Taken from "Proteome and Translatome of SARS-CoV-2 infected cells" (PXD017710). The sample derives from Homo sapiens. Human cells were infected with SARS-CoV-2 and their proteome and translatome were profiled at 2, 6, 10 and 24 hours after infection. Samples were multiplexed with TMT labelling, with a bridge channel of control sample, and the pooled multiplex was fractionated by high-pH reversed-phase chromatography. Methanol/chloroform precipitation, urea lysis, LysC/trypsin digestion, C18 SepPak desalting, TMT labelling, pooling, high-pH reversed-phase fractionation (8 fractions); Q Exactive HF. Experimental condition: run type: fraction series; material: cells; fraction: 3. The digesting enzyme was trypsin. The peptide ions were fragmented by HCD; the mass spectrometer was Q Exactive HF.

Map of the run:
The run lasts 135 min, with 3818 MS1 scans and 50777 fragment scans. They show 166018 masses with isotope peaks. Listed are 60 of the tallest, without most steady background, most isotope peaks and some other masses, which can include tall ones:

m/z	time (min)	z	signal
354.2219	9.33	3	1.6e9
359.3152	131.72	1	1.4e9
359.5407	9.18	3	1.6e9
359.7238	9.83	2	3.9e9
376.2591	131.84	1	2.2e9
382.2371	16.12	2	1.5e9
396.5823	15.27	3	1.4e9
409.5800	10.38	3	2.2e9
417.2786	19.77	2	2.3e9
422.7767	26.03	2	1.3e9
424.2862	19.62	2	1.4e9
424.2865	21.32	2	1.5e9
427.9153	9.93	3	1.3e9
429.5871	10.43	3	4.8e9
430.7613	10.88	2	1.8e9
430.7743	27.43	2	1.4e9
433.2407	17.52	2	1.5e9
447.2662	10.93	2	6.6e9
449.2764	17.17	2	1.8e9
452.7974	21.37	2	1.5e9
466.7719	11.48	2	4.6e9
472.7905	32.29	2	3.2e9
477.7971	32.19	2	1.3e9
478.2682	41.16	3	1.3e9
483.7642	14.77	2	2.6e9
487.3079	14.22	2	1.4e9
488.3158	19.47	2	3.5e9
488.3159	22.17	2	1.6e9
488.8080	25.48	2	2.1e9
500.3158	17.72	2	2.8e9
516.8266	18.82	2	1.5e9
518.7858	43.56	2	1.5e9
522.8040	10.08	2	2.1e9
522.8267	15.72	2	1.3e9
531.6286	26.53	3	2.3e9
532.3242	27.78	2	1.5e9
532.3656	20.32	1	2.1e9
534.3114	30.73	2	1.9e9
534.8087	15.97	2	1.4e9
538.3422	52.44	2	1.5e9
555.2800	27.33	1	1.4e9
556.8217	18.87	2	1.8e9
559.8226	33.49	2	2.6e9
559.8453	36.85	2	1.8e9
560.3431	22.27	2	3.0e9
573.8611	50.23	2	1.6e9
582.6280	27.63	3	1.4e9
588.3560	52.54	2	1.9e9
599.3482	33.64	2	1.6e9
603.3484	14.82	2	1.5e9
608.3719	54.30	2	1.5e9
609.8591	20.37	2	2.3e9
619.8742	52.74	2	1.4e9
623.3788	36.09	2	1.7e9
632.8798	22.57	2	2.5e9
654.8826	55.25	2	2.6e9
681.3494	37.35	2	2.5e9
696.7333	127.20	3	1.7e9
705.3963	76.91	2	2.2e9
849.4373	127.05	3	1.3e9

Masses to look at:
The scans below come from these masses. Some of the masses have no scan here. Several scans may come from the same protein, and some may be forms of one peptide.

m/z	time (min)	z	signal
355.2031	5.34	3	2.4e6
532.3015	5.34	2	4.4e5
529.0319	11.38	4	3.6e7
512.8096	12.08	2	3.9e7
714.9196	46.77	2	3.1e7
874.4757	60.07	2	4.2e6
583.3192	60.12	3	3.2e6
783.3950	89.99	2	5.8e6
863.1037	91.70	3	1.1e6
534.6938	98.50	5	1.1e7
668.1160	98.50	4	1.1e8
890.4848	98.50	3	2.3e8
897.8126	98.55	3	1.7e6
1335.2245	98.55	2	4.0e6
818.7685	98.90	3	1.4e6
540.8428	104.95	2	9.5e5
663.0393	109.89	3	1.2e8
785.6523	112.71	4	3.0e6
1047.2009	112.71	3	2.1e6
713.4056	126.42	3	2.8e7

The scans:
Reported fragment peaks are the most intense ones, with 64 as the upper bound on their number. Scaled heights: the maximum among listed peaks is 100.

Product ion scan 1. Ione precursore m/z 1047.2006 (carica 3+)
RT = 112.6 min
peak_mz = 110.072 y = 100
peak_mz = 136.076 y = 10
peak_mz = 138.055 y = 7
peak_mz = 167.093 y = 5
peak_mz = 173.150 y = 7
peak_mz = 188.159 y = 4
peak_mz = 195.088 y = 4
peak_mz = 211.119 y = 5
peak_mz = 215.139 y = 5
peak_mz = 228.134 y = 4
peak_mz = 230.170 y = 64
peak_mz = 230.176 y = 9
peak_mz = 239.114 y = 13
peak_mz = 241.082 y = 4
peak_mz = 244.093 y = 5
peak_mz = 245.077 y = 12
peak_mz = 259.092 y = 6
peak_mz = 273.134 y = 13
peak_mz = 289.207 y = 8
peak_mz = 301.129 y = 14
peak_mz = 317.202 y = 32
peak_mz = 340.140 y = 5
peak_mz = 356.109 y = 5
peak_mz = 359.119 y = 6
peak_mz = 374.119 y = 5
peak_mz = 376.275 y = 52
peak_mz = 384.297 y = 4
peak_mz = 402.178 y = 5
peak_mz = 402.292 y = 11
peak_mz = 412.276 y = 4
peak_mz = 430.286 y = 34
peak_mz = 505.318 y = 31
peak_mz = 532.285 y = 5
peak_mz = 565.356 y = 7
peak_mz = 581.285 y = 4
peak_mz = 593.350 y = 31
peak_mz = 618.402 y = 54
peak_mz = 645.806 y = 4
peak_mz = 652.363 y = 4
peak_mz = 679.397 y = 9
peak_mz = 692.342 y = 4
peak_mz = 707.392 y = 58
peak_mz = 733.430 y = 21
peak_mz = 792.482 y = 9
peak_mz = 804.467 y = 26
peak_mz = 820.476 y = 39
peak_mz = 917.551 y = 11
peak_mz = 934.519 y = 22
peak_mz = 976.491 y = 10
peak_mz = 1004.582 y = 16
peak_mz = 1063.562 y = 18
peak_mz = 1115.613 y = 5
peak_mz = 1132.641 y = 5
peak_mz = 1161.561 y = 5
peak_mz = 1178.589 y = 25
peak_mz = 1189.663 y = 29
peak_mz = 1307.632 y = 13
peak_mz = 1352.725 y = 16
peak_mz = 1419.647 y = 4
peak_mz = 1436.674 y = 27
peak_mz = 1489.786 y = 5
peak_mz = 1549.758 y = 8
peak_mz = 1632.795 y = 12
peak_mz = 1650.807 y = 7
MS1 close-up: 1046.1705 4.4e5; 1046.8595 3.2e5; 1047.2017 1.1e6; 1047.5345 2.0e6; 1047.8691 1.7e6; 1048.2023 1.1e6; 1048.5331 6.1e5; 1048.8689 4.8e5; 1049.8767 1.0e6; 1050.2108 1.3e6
What it could be: {"(tmt)-SIYNLNEDEELTHYGQSLADIEK(tmt)": "99%"}
Identified fragments: 110.07 imm. H, 136.08 imm. Y, 211.12 internal-TH-28, 215.14 internal-LT, 228.13 internal-NL, 230.17 intact tag, 239.11 internal-TH, 241.08 internal-EE-18, 244.09 internal-NE, 245.08 internal-ED, 259.09 internal-EE, 273.13 internal-HY-28, 289.21 a1, 301.13 internal-HY, 317.20 b1, 356.11 internal-EDE-18, 359.12 internal-NED, 374.12 internal-EDE, 376.28 y1, 402.18 internal-THY, 402.29 a2, 412.28 b2-18, 430.29 b2, 505.32 y2, 565.36 a3, 593.35 b3, 618.40 y3, 679.40 a4, 707.39 b4, 733.43 y4, 792.48 a5, 804.47 y5, 820.48 b5, 917.55 y6, 934.52 b6, 1004.58 y7, 1063.56 b7, 1115.61 y8-17, 1132.64 y8, 1161.56 b8-17, 1178.59 b8, 1189.66 y9, 1307.63 b9, 1352.73 y10, 1419.65 b10-17, 1436.67 b10, 1489.79 y11, 1549.76 b11, 1632.80 b12-18, 1650.81 b12

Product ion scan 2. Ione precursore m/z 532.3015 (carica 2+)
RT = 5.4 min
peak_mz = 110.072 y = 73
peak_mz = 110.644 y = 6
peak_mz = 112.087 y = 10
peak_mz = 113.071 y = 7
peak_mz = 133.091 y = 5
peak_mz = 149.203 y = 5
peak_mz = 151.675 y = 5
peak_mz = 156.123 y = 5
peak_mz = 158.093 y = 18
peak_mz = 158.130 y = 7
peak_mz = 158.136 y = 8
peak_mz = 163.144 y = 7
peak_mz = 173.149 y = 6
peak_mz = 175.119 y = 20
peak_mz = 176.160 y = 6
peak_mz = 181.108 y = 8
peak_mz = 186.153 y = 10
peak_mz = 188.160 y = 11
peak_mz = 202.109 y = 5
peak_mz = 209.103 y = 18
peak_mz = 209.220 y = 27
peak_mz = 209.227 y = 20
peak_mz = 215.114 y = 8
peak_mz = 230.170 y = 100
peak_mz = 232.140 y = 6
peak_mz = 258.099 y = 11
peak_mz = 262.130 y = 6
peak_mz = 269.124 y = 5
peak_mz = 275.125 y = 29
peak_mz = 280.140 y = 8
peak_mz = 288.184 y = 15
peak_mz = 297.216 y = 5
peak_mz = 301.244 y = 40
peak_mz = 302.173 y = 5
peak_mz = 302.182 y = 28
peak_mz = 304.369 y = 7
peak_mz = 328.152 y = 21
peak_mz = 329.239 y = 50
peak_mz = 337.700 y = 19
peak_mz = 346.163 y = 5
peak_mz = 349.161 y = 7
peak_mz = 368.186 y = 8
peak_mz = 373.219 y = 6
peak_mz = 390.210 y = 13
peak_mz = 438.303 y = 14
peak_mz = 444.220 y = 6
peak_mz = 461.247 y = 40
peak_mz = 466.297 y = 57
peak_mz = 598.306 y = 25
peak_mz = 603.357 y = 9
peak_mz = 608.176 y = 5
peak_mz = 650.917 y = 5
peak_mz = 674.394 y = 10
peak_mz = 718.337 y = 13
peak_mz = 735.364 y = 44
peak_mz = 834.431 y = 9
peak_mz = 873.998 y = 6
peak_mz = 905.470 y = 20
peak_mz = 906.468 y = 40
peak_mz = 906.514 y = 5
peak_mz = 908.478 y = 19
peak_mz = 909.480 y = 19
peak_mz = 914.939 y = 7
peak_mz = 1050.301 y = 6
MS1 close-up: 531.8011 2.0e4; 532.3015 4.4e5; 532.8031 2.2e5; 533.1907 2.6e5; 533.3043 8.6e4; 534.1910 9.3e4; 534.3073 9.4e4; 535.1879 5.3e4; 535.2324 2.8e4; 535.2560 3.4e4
What it could be: {"(tmt)-VHHAASGR": "99%"}
Identified fragments: 110.07 imm. H, 112.09 imm. R-17, 158.09 y1-17, 175.12 y1, 181.11 internal-HA-28, 209.10 internal-HA, 215.11 y2-17, 230.17 intact tag, 232.14 y2, 275.13 internal-HH, 280.14 internal-HAA, 301.24 a1, 329.24 b1, 337.70 b4^2, 346.16 internal-HHA, 368.19 y7^2, 373.22 b5^2, 390.21 y4, 438.30 a2, 444.22 y5-17, 461.25 y5, 466.30 b2, 598.31 y6, 603.36 b3, 674.39 b4, 718.34 y7-17, 735.36 y7

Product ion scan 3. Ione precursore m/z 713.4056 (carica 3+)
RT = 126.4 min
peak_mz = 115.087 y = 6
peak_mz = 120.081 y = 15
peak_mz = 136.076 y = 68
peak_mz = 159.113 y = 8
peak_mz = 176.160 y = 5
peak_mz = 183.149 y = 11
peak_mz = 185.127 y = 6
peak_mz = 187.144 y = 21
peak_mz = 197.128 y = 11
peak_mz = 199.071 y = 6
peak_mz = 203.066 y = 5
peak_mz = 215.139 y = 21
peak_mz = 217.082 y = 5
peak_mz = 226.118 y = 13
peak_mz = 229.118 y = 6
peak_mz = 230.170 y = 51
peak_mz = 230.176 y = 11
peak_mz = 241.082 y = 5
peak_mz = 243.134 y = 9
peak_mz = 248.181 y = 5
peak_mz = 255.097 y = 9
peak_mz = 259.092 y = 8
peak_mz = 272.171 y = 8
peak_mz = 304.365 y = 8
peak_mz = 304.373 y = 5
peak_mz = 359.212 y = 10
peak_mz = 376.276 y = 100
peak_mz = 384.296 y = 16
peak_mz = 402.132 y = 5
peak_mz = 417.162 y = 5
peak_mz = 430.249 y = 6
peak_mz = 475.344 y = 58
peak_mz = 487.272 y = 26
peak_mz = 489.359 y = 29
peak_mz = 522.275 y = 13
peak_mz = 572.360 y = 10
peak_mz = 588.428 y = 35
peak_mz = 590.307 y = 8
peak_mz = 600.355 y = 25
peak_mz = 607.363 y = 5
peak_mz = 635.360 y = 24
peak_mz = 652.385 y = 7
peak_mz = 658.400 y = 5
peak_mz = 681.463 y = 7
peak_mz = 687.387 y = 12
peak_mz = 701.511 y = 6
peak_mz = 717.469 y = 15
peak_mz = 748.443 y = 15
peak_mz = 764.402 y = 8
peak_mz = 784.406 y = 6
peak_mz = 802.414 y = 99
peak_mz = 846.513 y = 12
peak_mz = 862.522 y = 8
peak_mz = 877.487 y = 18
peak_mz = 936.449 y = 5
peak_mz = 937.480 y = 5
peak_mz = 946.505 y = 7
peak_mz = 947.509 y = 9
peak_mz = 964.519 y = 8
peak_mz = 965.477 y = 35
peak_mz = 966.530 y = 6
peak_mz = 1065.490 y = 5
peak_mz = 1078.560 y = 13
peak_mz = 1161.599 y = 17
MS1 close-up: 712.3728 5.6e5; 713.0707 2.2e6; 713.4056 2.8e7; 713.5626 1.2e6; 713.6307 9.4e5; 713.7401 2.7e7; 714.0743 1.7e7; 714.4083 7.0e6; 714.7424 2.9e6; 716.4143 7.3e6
What it could be: {"(tmt)-EAGISDYLTIEELVK(tmt)": "99%"}
Identified fragments: 136.08 imm. Y, 187.14 internal-LT-28, 197.13 internal-LT-18, 203.07 internal-SD, 215.14 internal-LT, 230.17 intact tag, 241.08 internal-EE-18, 243.13 internal-IE, 259.09 internal-EE, 359.21 b1, 376.28 y1, 430.25 b2, 475.34 y2, 487.27 b3, 572.36 a4, 588.43 y3, 600.36 b4, 687.39 b5, 717.47 y4, 784.41 b6-18, 802.41 b6, 846.51 y5, 937.48 a7, 965.48 b7, 1078.56 b8, 1161.60 b9-18

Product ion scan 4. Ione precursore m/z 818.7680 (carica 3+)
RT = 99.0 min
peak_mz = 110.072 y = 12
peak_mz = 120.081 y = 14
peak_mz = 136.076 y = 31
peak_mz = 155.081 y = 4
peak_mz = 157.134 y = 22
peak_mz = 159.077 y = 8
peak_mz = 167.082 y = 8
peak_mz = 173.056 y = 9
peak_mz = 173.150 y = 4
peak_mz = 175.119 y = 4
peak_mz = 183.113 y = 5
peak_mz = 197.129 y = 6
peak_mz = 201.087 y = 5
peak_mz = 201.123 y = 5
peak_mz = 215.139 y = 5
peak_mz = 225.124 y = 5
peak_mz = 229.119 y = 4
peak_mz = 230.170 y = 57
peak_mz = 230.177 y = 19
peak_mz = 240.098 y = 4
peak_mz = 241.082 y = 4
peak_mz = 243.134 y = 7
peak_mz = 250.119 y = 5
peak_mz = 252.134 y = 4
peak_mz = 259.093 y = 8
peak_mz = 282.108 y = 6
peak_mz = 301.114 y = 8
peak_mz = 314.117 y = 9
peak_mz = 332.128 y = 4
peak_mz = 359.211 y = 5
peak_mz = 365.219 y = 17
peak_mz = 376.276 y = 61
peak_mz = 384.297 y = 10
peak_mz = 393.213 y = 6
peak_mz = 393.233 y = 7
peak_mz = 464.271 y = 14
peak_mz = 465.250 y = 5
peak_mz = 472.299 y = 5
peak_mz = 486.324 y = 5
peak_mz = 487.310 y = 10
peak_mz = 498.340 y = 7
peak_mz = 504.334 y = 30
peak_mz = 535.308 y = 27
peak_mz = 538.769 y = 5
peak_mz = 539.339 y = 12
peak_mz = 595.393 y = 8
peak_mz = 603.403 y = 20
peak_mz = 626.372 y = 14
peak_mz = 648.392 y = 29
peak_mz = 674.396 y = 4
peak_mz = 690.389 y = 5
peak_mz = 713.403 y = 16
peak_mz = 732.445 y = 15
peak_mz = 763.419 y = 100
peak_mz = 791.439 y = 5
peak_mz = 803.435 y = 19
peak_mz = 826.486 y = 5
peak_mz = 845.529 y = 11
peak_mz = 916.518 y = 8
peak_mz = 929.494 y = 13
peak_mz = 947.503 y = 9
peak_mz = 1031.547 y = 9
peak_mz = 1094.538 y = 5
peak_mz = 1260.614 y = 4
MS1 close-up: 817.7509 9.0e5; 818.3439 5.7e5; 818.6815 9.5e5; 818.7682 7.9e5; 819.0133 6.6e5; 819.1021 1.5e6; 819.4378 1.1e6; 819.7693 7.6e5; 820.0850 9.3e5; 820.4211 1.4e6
What it could be: {"(tmt)-YAAIDPSM(ox)VSAEELEVQK(tmt)": "99%"}
Identified fragments: 136.08 imm. Y, 159.08 internal-SA, 201.09 internal-AE, 201.12 internal-ID-28, 215.14 internal-EL-28, 225.12 internal-EL-18, 229.12 internal-ID, 230.17 intact tag, 241.08 internal-EE-18, 243.13 internal-EL, 259.09 internal-EE, 314.12 internal-PSM(ox)-18, 332.13 internal-PSM(ox), 376.28 y1, 393.23 b1, 464.27 b2, 486.32 y2-18, 487.31 y2-17, 504.33 y2, 535.31 b3, 603.40 y3, 648.39 b4, 732.45 y4, 763.42 b5, 845.53 y5, 929.49 b7-18, 947.50 b7, 1094.54 b8

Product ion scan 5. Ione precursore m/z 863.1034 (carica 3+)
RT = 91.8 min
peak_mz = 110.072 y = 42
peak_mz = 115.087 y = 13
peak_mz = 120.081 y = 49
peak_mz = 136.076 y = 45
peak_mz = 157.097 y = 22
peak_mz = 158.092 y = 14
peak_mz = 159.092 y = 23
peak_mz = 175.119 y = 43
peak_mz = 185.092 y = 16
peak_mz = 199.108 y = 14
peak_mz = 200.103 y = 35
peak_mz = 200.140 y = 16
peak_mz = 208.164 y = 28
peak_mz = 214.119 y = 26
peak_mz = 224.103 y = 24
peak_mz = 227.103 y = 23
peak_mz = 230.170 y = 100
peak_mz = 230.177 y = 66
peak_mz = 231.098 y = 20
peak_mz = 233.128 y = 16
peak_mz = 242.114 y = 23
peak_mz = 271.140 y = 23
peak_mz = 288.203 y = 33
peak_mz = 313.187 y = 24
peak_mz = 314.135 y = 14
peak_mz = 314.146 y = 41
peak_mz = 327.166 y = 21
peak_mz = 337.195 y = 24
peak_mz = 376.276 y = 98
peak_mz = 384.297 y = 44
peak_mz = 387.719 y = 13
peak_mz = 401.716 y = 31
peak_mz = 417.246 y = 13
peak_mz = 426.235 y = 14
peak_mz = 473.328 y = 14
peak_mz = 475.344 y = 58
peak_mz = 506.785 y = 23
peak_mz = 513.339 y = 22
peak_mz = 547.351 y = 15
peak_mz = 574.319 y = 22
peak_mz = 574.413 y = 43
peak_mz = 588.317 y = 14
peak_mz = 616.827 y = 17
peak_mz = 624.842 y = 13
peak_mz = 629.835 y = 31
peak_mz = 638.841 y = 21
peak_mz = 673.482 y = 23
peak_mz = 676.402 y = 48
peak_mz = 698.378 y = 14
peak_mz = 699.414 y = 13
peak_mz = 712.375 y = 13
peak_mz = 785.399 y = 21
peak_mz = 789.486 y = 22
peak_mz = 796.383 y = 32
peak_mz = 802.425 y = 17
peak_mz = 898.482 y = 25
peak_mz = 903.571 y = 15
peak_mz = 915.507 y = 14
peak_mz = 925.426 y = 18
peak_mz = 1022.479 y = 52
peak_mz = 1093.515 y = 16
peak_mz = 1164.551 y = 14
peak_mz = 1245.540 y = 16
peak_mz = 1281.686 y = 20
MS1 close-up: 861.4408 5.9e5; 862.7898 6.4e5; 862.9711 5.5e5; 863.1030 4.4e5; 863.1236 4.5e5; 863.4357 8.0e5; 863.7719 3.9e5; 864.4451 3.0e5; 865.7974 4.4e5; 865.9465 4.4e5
What it could be: {"(tmt)-ATRDELPYTFAAPESYEELR": "99%"}
Identified fragments: 120.08 imm. F, 136.08 imm. Y, 158.09 y1-17, 175.12 y1, 230.17 intact tag, 288.20 y2, 314.14 internal-PES, 337.20 b4^2, 401.72 b5^2, 417.25 y3, 506.79 b7^2, 588.32 b8^2, 629.84 b9-18^2, 638.84 b9^2, 712.38 b10^2, 785.40 b5-17, 796.38 y6, 802.43 b5, 898.48 b6-17, 915.51 b6, 925.43 y7, 1022.48 y8, 1093.52 y9, 1164.55 y10

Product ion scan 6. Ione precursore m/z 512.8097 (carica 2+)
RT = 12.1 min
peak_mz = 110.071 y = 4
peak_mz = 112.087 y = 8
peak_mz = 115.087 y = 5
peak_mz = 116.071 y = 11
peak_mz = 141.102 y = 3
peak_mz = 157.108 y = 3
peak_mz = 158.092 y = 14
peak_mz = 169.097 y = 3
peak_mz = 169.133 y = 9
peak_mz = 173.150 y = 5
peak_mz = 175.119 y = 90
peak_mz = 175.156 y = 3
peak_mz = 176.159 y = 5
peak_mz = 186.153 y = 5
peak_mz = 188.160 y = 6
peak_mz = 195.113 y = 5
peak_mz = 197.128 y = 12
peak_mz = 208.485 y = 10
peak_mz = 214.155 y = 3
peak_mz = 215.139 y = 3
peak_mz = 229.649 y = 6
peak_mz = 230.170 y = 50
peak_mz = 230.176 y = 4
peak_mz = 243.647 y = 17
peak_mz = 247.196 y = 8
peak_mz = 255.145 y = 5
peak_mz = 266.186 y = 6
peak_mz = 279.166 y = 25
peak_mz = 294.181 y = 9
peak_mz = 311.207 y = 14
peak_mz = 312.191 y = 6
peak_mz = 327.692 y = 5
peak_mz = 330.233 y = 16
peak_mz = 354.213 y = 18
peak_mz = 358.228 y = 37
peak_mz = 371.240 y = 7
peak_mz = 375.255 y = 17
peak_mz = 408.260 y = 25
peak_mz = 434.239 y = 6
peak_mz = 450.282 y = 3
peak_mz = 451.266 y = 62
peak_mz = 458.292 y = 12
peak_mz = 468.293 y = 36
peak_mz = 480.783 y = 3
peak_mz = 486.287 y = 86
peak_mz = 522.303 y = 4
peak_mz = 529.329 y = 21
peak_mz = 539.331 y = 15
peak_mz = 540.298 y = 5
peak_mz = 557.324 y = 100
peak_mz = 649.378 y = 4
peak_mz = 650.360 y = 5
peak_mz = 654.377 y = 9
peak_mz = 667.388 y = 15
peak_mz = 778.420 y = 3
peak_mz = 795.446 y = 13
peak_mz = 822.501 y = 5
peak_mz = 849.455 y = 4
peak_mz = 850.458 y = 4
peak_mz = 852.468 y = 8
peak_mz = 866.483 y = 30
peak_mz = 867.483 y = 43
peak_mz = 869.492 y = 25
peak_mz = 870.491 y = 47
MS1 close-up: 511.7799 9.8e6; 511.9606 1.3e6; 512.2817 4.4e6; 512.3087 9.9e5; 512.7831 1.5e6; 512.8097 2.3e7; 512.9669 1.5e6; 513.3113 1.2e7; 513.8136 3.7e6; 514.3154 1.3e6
What it could be: {"(tmt)-QQAPPVR": "99%"}
Identified fragments: 112.09 imm. R-17, 141.10 internal-AP-28, 157.11 y1-18, 158.09 y1-17, 169.10 internal-AP, 169.13 internal-PV-28, 175.12 y1, 195.11 internal-PP, 197.13 internal-PV, 230.17 intact tag, 294.18 internal-PPV, 330.23 a1, 354.21 y3-17, 358.23 b1, 371.24 y3, 450.28 y4-18, 451.27 y4-17, 458.29 a2, 468.29 y4, 486.29 b2, 522.30 y5-17, 529.33 a3, 539.33 y5, 540.30 b3-17, 557.32 b3, 650.36 y6-17, 654.38 b4, 667.39 y6

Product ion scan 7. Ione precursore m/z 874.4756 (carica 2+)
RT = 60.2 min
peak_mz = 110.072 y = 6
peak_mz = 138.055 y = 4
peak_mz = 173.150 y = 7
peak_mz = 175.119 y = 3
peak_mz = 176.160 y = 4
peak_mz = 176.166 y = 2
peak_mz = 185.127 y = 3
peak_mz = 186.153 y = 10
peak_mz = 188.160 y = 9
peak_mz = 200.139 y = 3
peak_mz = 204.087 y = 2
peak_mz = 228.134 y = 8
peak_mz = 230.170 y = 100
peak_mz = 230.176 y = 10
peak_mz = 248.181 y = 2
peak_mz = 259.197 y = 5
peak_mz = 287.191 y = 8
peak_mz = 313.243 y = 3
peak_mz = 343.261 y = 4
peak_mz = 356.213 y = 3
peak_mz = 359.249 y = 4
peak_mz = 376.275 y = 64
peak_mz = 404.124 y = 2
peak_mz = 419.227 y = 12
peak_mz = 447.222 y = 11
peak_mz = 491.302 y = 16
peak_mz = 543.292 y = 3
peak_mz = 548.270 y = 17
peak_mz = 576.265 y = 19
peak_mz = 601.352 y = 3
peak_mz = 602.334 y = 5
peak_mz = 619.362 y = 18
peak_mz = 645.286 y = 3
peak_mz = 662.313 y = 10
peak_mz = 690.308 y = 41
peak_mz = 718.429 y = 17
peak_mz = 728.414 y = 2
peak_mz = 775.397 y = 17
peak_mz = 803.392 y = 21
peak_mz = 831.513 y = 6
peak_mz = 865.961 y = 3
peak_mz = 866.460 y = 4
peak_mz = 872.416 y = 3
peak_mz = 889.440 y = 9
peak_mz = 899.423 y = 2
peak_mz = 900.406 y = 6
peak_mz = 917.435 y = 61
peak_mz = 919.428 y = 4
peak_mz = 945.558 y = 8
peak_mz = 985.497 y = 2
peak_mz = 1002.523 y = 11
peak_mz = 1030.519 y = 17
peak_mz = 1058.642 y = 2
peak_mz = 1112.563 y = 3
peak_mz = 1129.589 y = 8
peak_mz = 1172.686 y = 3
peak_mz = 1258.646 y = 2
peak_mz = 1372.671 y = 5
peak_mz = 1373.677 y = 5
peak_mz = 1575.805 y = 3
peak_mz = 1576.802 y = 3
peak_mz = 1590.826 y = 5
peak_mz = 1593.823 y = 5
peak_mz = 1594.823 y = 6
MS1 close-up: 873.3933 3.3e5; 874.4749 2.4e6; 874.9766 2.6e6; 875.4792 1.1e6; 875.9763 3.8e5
What it could be: {"(tmt)-GC(cam)ENLNIVQDK(tmt)": "99%"}
Identified fragments: 200.14 internal-NL-28, 228.13 internal-NL, 230.17 intact tag, 259.20 a1, 287.19 b1, 359.25 y1-17, 376.28 y1, 404.12 internal-C(cam)EN, 419.23 a2, 447.22 b2, 491.30 y2, 548.27 a3, 576.27 b3, 601.35 y3-18, 602.33 y3-17, 619.36 y3, 662.31 a4, 690.31 b4, 718.43 y4, 775.40 a5, 803.39 b5, 831.51 y5, 865.96 precursor-17^2, 866.46 precursor-17^2 M+1, 889.44 a6, 899.42 b6-18, 900.41 b6-17, 917.44 b6, 945.56 y6, 1002.52 a7, 1030.52 b7, 1058.64 y7, 1112.56 b8-17, 1129.59 b8, 1172.69 y8, 1372.67 b10, 1373.68 b10 M+1

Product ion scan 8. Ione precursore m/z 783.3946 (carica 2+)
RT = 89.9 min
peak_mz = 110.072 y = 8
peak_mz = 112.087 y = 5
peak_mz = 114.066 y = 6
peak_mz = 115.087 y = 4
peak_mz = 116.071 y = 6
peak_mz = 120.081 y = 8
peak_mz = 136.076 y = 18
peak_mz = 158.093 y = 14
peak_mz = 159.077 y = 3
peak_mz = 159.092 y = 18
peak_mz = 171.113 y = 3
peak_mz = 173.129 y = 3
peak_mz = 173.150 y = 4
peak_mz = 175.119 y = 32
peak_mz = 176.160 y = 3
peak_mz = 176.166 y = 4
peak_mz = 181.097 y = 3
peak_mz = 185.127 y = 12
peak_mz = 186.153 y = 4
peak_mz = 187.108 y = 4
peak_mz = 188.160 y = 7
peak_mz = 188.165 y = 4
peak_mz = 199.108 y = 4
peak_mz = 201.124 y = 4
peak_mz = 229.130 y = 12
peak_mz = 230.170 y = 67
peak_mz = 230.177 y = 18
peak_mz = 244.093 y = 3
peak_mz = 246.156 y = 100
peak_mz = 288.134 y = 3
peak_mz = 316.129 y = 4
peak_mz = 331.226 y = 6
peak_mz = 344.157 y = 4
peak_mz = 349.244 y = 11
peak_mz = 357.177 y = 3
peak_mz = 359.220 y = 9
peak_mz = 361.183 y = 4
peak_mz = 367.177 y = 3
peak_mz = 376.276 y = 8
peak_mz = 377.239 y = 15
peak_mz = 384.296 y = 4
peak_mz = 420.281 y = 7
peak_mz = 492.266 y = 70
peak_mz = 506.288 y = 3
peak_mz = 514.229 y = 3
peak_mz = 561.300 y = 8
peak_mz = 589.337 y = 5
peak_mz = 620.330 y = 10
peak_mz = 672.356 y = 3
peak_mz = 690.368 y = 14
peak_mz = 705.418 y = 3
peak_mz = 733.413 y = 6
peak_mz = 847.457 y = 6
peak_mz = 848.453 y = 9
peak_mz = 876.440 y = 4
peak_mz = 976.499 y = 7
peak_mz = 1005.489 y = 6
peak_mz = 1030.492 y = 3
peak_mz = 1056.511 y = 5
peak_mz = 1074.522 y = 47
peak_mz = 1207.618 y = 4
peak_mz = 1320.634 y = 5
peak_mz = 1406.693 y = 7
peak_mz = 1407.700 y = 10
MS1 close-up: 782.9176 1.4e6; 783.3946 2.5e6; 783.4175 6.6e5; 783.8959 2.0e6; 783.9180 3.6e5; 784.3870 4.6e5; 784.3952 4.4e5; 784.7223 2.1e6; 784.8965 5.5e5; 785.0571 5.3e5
What it could be: {"(tmt)-FDPTWESLDAR": "99%"}
Identified fragments: 112.09 imm. R-17, 120.08 imm. F, 158.09 y1-17, 159.09 imm. W, 171.11 internal-PT-28, 173.13 internal-SL-28, 175.12 y1, 181.10 internal-PT-18, 199.11 internal-PT, 201.12 internal-SL, 229.13 y2-17, 230.17 intact tag, 246.16 y2, 288.13 internal-TW, 316.13 internal-WE, 344.16 y3-17, 349.24 a1, 361.18 y3, 377.24 b1, 492.27 b2, 514.23 internal-PTWE, 561.30 y5, 672.36 b4-18, 690.37 b4, 848.45 a5, 876.44 b5, 1005.49 b6, 1056.51 y9-18, 1074.52 y9, 1320.63 b9

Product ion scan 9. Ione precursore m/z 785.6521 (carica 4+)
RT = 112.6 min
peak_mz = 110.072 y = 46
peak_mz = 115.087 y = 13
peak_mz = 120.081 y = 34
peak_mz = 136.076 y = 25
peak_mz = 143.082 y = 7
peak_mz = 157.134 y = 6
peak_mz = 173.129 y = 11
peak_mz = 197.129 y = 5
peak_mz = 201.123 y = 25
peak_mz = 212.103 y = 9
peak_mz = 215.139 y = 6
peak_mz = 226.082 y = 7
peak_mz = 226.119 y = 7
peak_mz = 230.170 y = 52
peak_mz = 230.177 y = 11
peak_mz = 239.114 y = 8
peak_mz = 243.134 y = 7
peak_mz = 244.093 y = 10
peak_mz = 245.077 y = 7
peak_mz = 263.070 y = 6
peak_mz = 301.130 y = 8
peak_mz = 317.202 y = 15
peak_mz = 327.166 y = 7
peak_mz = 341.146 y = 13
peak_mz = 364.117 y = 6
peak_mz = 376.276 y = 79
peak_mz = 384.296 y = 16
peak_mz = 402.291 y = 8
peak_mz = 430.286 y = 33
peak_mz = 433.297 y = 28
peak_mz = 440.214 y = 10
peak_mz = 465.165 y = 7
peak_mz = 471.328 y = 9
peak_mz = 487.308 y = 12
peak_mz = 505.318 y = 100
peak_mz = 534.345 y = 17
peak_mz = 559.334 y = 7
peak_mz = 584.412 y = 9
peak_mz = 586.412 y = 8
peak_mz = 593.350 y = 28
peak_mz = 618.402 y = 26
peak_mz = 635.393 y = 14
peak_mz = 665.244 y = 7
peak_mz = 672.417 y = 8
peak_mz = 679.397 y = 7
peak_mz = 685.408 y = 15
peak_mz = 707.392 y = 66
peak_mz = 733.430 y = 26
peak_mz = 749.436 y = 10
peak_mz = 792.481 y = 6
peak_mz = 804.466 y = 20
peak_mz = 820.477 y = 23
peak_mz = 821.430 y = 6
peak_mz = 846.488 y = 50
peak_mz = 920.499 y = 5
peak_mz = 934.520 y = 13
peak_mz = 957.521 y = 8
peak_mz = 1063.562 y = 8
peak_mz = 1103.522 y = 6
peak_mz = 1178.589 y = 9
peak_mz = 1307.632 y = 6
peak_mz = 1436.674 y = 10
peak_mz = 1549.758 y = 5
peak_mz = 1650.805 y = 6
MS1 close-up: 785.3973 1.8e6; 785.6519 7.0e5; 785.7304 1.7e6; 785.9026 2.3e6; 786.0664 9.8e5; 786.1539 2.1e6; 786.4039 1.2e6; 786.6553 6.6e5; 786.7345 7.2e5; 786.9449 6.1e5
Same neutral mass as scan 1, in a different charge state and at about the same time. The peaks in common include that scan's b10, b11, b12, y1, y2, y3, y4 and y5.
What it could be: {"(tmt)-SIYNLNEDEELTHYGQSLADIEK(tmt)": "99%"}
Identified fragments: 110.07 imm. H, 136.08 imm. Y, 173.13 internal-SL-28, 197.13 internal-LT-18, 201.12 internal-SL, 215.14 internal-LT, 226.08 internal-NE-18, 230.17 intact tag, 239.11 internal-TH, 243.13 internal-EL, 244.09 internal-NE, 245.08 internal-ED, 301.13 internal-HY, 317.20 b1, 376.28 y1, 402.29 a2, 430.29 b2, 487.31 y2-18, 505.32 y2, 593.35 b3, 618.40 y3, 679.40 a4, 707.39 b4, 733.43 y4, 792.48 a5, 804.47 y5, 820.48 b5, 934.52 b6, 1063.56 b7, 1178.59 b8, 1307.63 b9, 1436.67 b10, 1549.76 b11, 1650.81 b12

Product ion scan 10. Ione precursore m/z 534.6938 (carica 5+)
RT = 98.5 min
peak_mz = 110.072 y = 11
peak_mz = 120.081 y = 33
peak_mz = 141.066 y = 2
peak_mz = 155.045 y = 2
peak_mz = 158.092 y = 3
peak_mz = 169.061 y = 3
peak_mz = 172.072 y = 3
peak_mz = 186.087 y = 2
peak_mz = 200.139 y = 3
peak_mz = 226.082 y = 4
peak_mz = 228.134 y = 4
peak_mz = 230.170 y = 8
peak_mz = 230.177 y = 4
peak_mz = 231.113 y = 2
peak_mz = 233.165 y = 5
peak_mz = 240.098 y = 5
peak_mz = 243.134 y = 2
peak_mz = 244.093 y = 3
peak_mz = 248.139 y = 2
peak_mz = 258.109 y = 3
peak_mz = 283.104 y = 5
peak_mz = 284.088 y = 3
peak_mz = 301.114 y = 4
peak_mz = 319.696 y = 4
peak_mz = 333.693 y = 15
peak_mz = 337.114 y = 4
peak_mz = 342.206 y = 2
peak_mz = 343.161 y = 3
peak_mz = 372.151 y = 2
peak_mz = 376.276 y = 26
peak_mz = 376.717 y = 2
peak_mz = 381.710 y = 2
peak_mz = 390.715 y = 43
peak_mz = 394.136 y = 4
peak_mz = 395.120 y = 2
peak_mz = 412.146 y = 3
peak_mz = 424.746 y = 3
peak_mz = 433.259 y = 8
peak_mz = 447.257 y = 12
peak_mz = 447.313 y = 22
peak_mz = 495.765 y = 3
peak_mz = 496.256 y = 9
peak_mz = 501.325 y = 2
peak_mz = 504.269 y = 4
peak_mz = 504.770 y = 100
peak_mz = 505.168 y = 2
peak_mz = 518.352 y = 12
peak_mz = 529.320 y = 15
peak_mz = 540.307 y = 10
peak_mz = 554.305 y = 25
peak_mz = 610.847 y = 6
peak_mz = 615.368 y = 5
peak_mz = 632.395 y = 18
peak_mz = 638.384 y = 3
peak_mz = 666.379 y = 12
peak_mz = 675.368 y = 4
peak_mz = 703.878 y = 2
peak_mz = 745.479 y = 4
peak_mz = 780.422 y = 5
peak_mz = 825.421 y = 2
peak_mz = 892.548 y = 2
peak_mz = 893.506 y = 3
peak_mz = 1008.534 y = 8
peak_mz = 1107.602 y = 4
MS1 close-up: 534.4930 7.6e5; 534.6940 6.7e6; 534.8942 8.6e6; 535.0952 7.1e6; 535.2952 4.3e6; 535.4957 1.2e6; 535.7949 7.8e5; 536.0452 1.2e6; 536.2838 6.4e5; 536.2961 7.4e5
What it could be: {"(tmt)-LGEHNIDVLEGNEQFINAAK(tmt)": "99%"}
Identified fragments: 110.07 imm. H, 120.08 imm. F, 158.09 internal-NA-28, 172.07 internal-GN, 186.09 internal-NA, 200.14 internal-NI-28, 226.08 internal-NE-18, 228.13 internal-NI, 230.17 intact tag, 240.10 internal-EQ-18, 243.13 internal-LE, 244.09 internal-NE, 258.11 internal-EQ, 283.10 internal-EGN-18, 301.11 internal-EGN, 333.69 b4^2, 342.21 internal-VLE, 343.16 internal-NID, 372.15 internal-NEQ, 376.28 y1, 381.71 b5-18^2, 390.72 b5^2, 447.26 b6^2, 447.31 y2, 495.77 b7-18^2, 496.26 b7-17^2, 501.33 a3, 504.77 b7^2, 518.35 y3, 529.32 b3, 554.31 b8^2, 610.85 b9^2, 615.37 y4-17, 632.40 y4, 638.38 a4, 666.38 b4, 675.37 b10^2, 703.88 b11^2, 745.48 y5, 780.42 b5, 825.42 b13^2, 892.55 y6, 893.51 b6, 1008.53 b7, 1107.60 b8

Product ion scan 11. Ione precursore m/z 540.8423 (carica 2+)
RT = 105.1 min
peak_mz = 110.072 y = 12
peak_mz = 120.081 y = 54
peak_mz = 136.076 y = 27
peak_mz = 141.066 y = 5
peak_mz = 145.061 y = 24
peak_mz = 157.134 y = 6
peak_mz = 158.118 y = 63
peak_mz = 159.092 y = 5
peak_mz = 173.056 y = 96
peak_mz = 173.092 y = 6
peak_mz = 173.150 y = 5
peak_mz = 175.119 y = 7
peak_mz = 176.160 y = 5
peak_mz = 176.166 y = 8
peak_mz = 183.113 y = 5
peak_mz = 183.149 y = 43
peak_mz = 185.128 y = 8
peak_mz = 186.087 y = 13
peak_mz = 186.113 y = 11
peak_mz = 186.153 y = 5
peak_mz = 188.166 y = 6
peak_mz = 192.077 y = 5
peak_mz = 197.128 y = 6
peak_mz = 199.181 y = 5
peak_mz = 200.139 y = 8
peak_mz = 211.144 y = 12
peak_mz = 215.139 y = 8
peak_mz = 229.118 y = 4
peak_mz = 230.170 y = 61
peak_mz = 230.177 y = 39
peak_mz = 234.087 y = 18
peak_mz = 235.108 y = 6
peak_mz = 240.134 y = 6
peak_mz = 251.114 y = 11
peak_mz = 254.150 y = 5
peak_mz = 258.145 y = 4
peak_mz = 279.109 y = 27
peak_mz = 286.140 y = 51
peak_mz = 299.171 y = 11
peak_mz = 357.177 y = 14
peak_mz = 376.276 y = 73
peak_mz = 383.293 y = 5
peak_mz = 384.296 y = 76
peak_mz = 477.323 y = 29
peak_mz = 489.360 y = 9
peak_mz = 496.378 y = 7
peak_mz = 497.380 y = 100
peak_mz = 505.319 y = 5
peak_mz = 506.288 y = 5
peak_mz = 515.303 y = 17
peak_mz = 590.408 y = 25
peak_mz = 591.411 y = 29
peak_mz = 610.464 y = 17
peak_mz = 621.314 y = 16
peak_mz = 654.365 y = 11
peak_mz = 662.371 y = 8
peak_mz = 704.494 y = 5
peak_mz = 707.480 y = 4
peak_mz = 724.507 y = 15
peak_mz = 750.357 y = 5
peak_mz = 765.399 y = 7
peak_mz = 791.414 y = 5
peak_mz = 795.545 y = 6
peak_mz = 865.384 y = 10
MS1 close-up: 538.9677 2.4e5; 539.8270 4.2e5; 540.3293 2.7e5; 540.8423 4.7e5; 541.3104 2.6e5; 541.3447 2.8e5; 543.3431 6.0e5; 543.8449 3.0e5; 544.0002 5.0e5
What it could be: no reliable match

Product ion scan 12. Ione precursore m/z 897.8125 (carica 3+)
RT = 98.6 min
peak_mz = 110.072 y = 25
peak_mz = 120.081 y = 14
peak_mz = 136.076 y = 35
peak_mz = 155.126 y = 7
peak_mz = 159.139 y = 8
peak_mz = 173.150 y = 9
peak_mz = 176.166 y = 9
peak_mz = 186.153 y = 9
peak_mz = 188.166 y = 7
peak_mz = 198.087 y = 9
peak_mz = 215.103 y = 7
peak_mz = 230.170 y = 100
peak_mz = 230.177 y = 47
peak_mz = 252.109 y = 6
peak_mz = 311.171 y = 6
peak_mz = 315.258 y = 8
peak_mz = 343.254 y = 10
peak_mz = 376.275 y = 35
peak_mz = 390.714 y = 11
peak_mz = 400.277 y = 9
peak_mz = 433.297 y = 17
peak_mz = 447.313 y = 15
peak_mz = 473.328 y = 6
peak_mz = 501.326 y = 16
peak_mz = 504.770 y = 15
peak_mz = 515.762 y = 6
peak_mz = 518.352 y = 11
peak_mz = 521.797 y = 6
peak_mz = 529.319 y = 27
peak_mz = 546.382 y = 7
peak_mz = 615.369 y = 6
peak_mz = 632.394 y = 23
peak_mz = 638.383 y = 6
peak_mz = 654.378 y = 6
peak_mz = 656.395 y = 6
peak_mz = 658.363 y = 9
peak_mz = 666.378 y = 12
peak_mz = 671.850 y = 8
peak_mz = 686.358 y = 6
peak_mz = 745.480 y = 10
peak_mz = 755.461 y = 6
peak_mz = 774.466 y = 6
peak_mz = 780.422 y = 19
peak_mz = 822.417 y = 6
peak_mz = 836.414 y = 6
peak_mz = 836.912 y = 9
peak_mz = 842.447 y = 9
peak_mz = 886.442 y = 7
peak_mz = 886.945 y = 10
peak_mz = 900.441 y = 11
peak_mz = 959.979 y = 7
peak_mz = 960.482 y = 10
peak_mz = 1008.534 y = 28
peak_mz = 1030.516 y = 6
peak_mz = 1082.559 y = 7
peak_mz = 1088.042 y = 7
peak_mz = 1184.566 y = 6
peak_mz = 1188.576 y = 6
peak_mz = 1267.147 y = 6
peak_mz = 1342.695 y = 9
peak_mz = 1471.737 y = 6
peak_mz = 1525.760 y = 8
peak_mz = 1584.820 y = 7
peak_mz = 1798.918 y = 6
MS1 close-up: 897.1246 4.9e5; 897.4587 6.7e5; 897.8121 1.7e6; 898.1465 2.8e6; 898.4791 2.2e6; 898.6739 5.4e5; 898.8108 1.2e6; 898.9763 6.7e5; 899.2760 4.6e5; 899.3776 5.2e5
Against scan 10, the neutral mass is about 21.98 Da heavier. Recurring here: scan 10's b5^2, b7, b7^2, y1, y2, y3, y4 and y5. Shifted by that mass, divided by the ion's charge: that scan's b10^2 to 686.36, b13^2 to 836.41.
What it could be: {"(tmt)-LGEHNIDVLEGNEQFINAAK(tmt) + a sodium ion in place of a proton (+21.982 Da) (site open)": "90%"}
Identified fragments: 110.07 imm. H, 120.08 imm. F, 215.10 internal-DV, 230.17 intact tag, 252.11 internal-HN, 315.26 a1, 343.25 b1, 376.28 y1, 390.71 b5^2, 400.28 b2, 447.31 y2, 501.33 a3, 504.77 b7^2, 518.35 y3, 529.32 b3, 615.37 y4-17, 632.39 y4, 638.38 a4, 666.38 b4, 686.36 b10^2, 745.48 y5, 780.42 b5, 836.41 b13^2, 836.91 b13^2 M+1, 842.45 y13^2, 900.44 b14^2, 1008.53 b7, 1030.52 b16^2, 1471.74 y11, 1525.76 b12-17, 1584.82 y12, 1798.92 y14

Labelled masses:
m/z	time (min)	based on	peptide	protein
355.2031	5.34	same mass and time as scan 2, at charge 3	(tmt)-VHHAASGR	GALM
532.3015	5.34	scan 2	(tmt)-VHHAASGR	GALM
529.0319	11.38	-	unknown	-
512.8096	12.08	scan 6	(tmt)-QQAPPVR	DPYSL2
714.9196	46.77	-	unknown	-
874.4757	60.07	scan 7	(tmt)-GC(cam)ENLNIVQDK(tmt)	NUFIP2
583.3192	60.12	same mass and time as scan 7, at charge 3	(tmt)-GC(cam)ENLNIVQDK(tmt)	NUFIP2
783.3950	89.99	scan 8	(tmt)-FDPTWESLDAR	FUCA2
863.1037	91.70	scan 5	(tmt)-ATRDELPYTFAAPESYEELR	NOP14
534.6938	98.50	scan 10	(tmt)-LGEHNIDVLEGNEQFINAAK(tmt)	Trypsin (P00761) of Sus scrofa, a contaminant
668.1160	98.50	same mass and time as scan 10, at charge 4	(tmt)-LGEHNIDVLEGNEQFINAAK(tmt)	Trypsin (P00761) of Sus scrofa, a contaminant
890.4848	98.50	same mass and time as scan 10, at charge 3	(tmt)-LGEHNIDVLEGNEQFINAAK(tmt)	Trypsin (P00761) of Sus scrofa, a contaminant
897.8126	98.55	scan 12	(tmt)-LGEHNIDVLEGNEQFINAAK(tmt), carrying a sodium ion in place of a proton (+21.982 Da) at an undetermined site	Trypsin (P00761) of Sus scrofa, a contaminant
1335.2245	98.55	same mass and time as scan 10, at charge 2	(tmt)-LGEHNIDVLEGNEQFINAAK(tmt)	Trypsin (P00761) of Sus scrofa, a contaminant
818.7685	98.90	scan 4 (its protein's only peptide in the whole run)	(tmt)-YAAIDPSM(ox)VSAEELEVQK(tmt)	SPG21 (rests on one peptide)
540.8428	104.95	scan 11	unknown	-
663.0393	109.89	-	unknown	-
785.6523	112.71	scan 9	(tmt)-SIYNLNEDEELTHYGQSLADIEK(tmt)	NOP14
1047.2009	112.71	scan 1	(tmt)-SIYNLNEDEELTHYGQSLADIEK(tmt)	NOP14
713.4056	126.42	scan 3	(tmt)-EAGISDYLTIEELVK(tmt)	FUCA2

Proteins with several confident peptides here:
- Scans 1, 5 and 9: 2 peptides of Nucleolar protein 14 (NOP14, P78316). These scans cover residues 117-139 and 417-436 of its 857 residues.
- Scans 3 and 8: 2 peptides of Plasma alpha-L-fucosidase (FUCA2, Q9BTY2). These scans cover residues 34-44 and 307-321 of its 467 residues.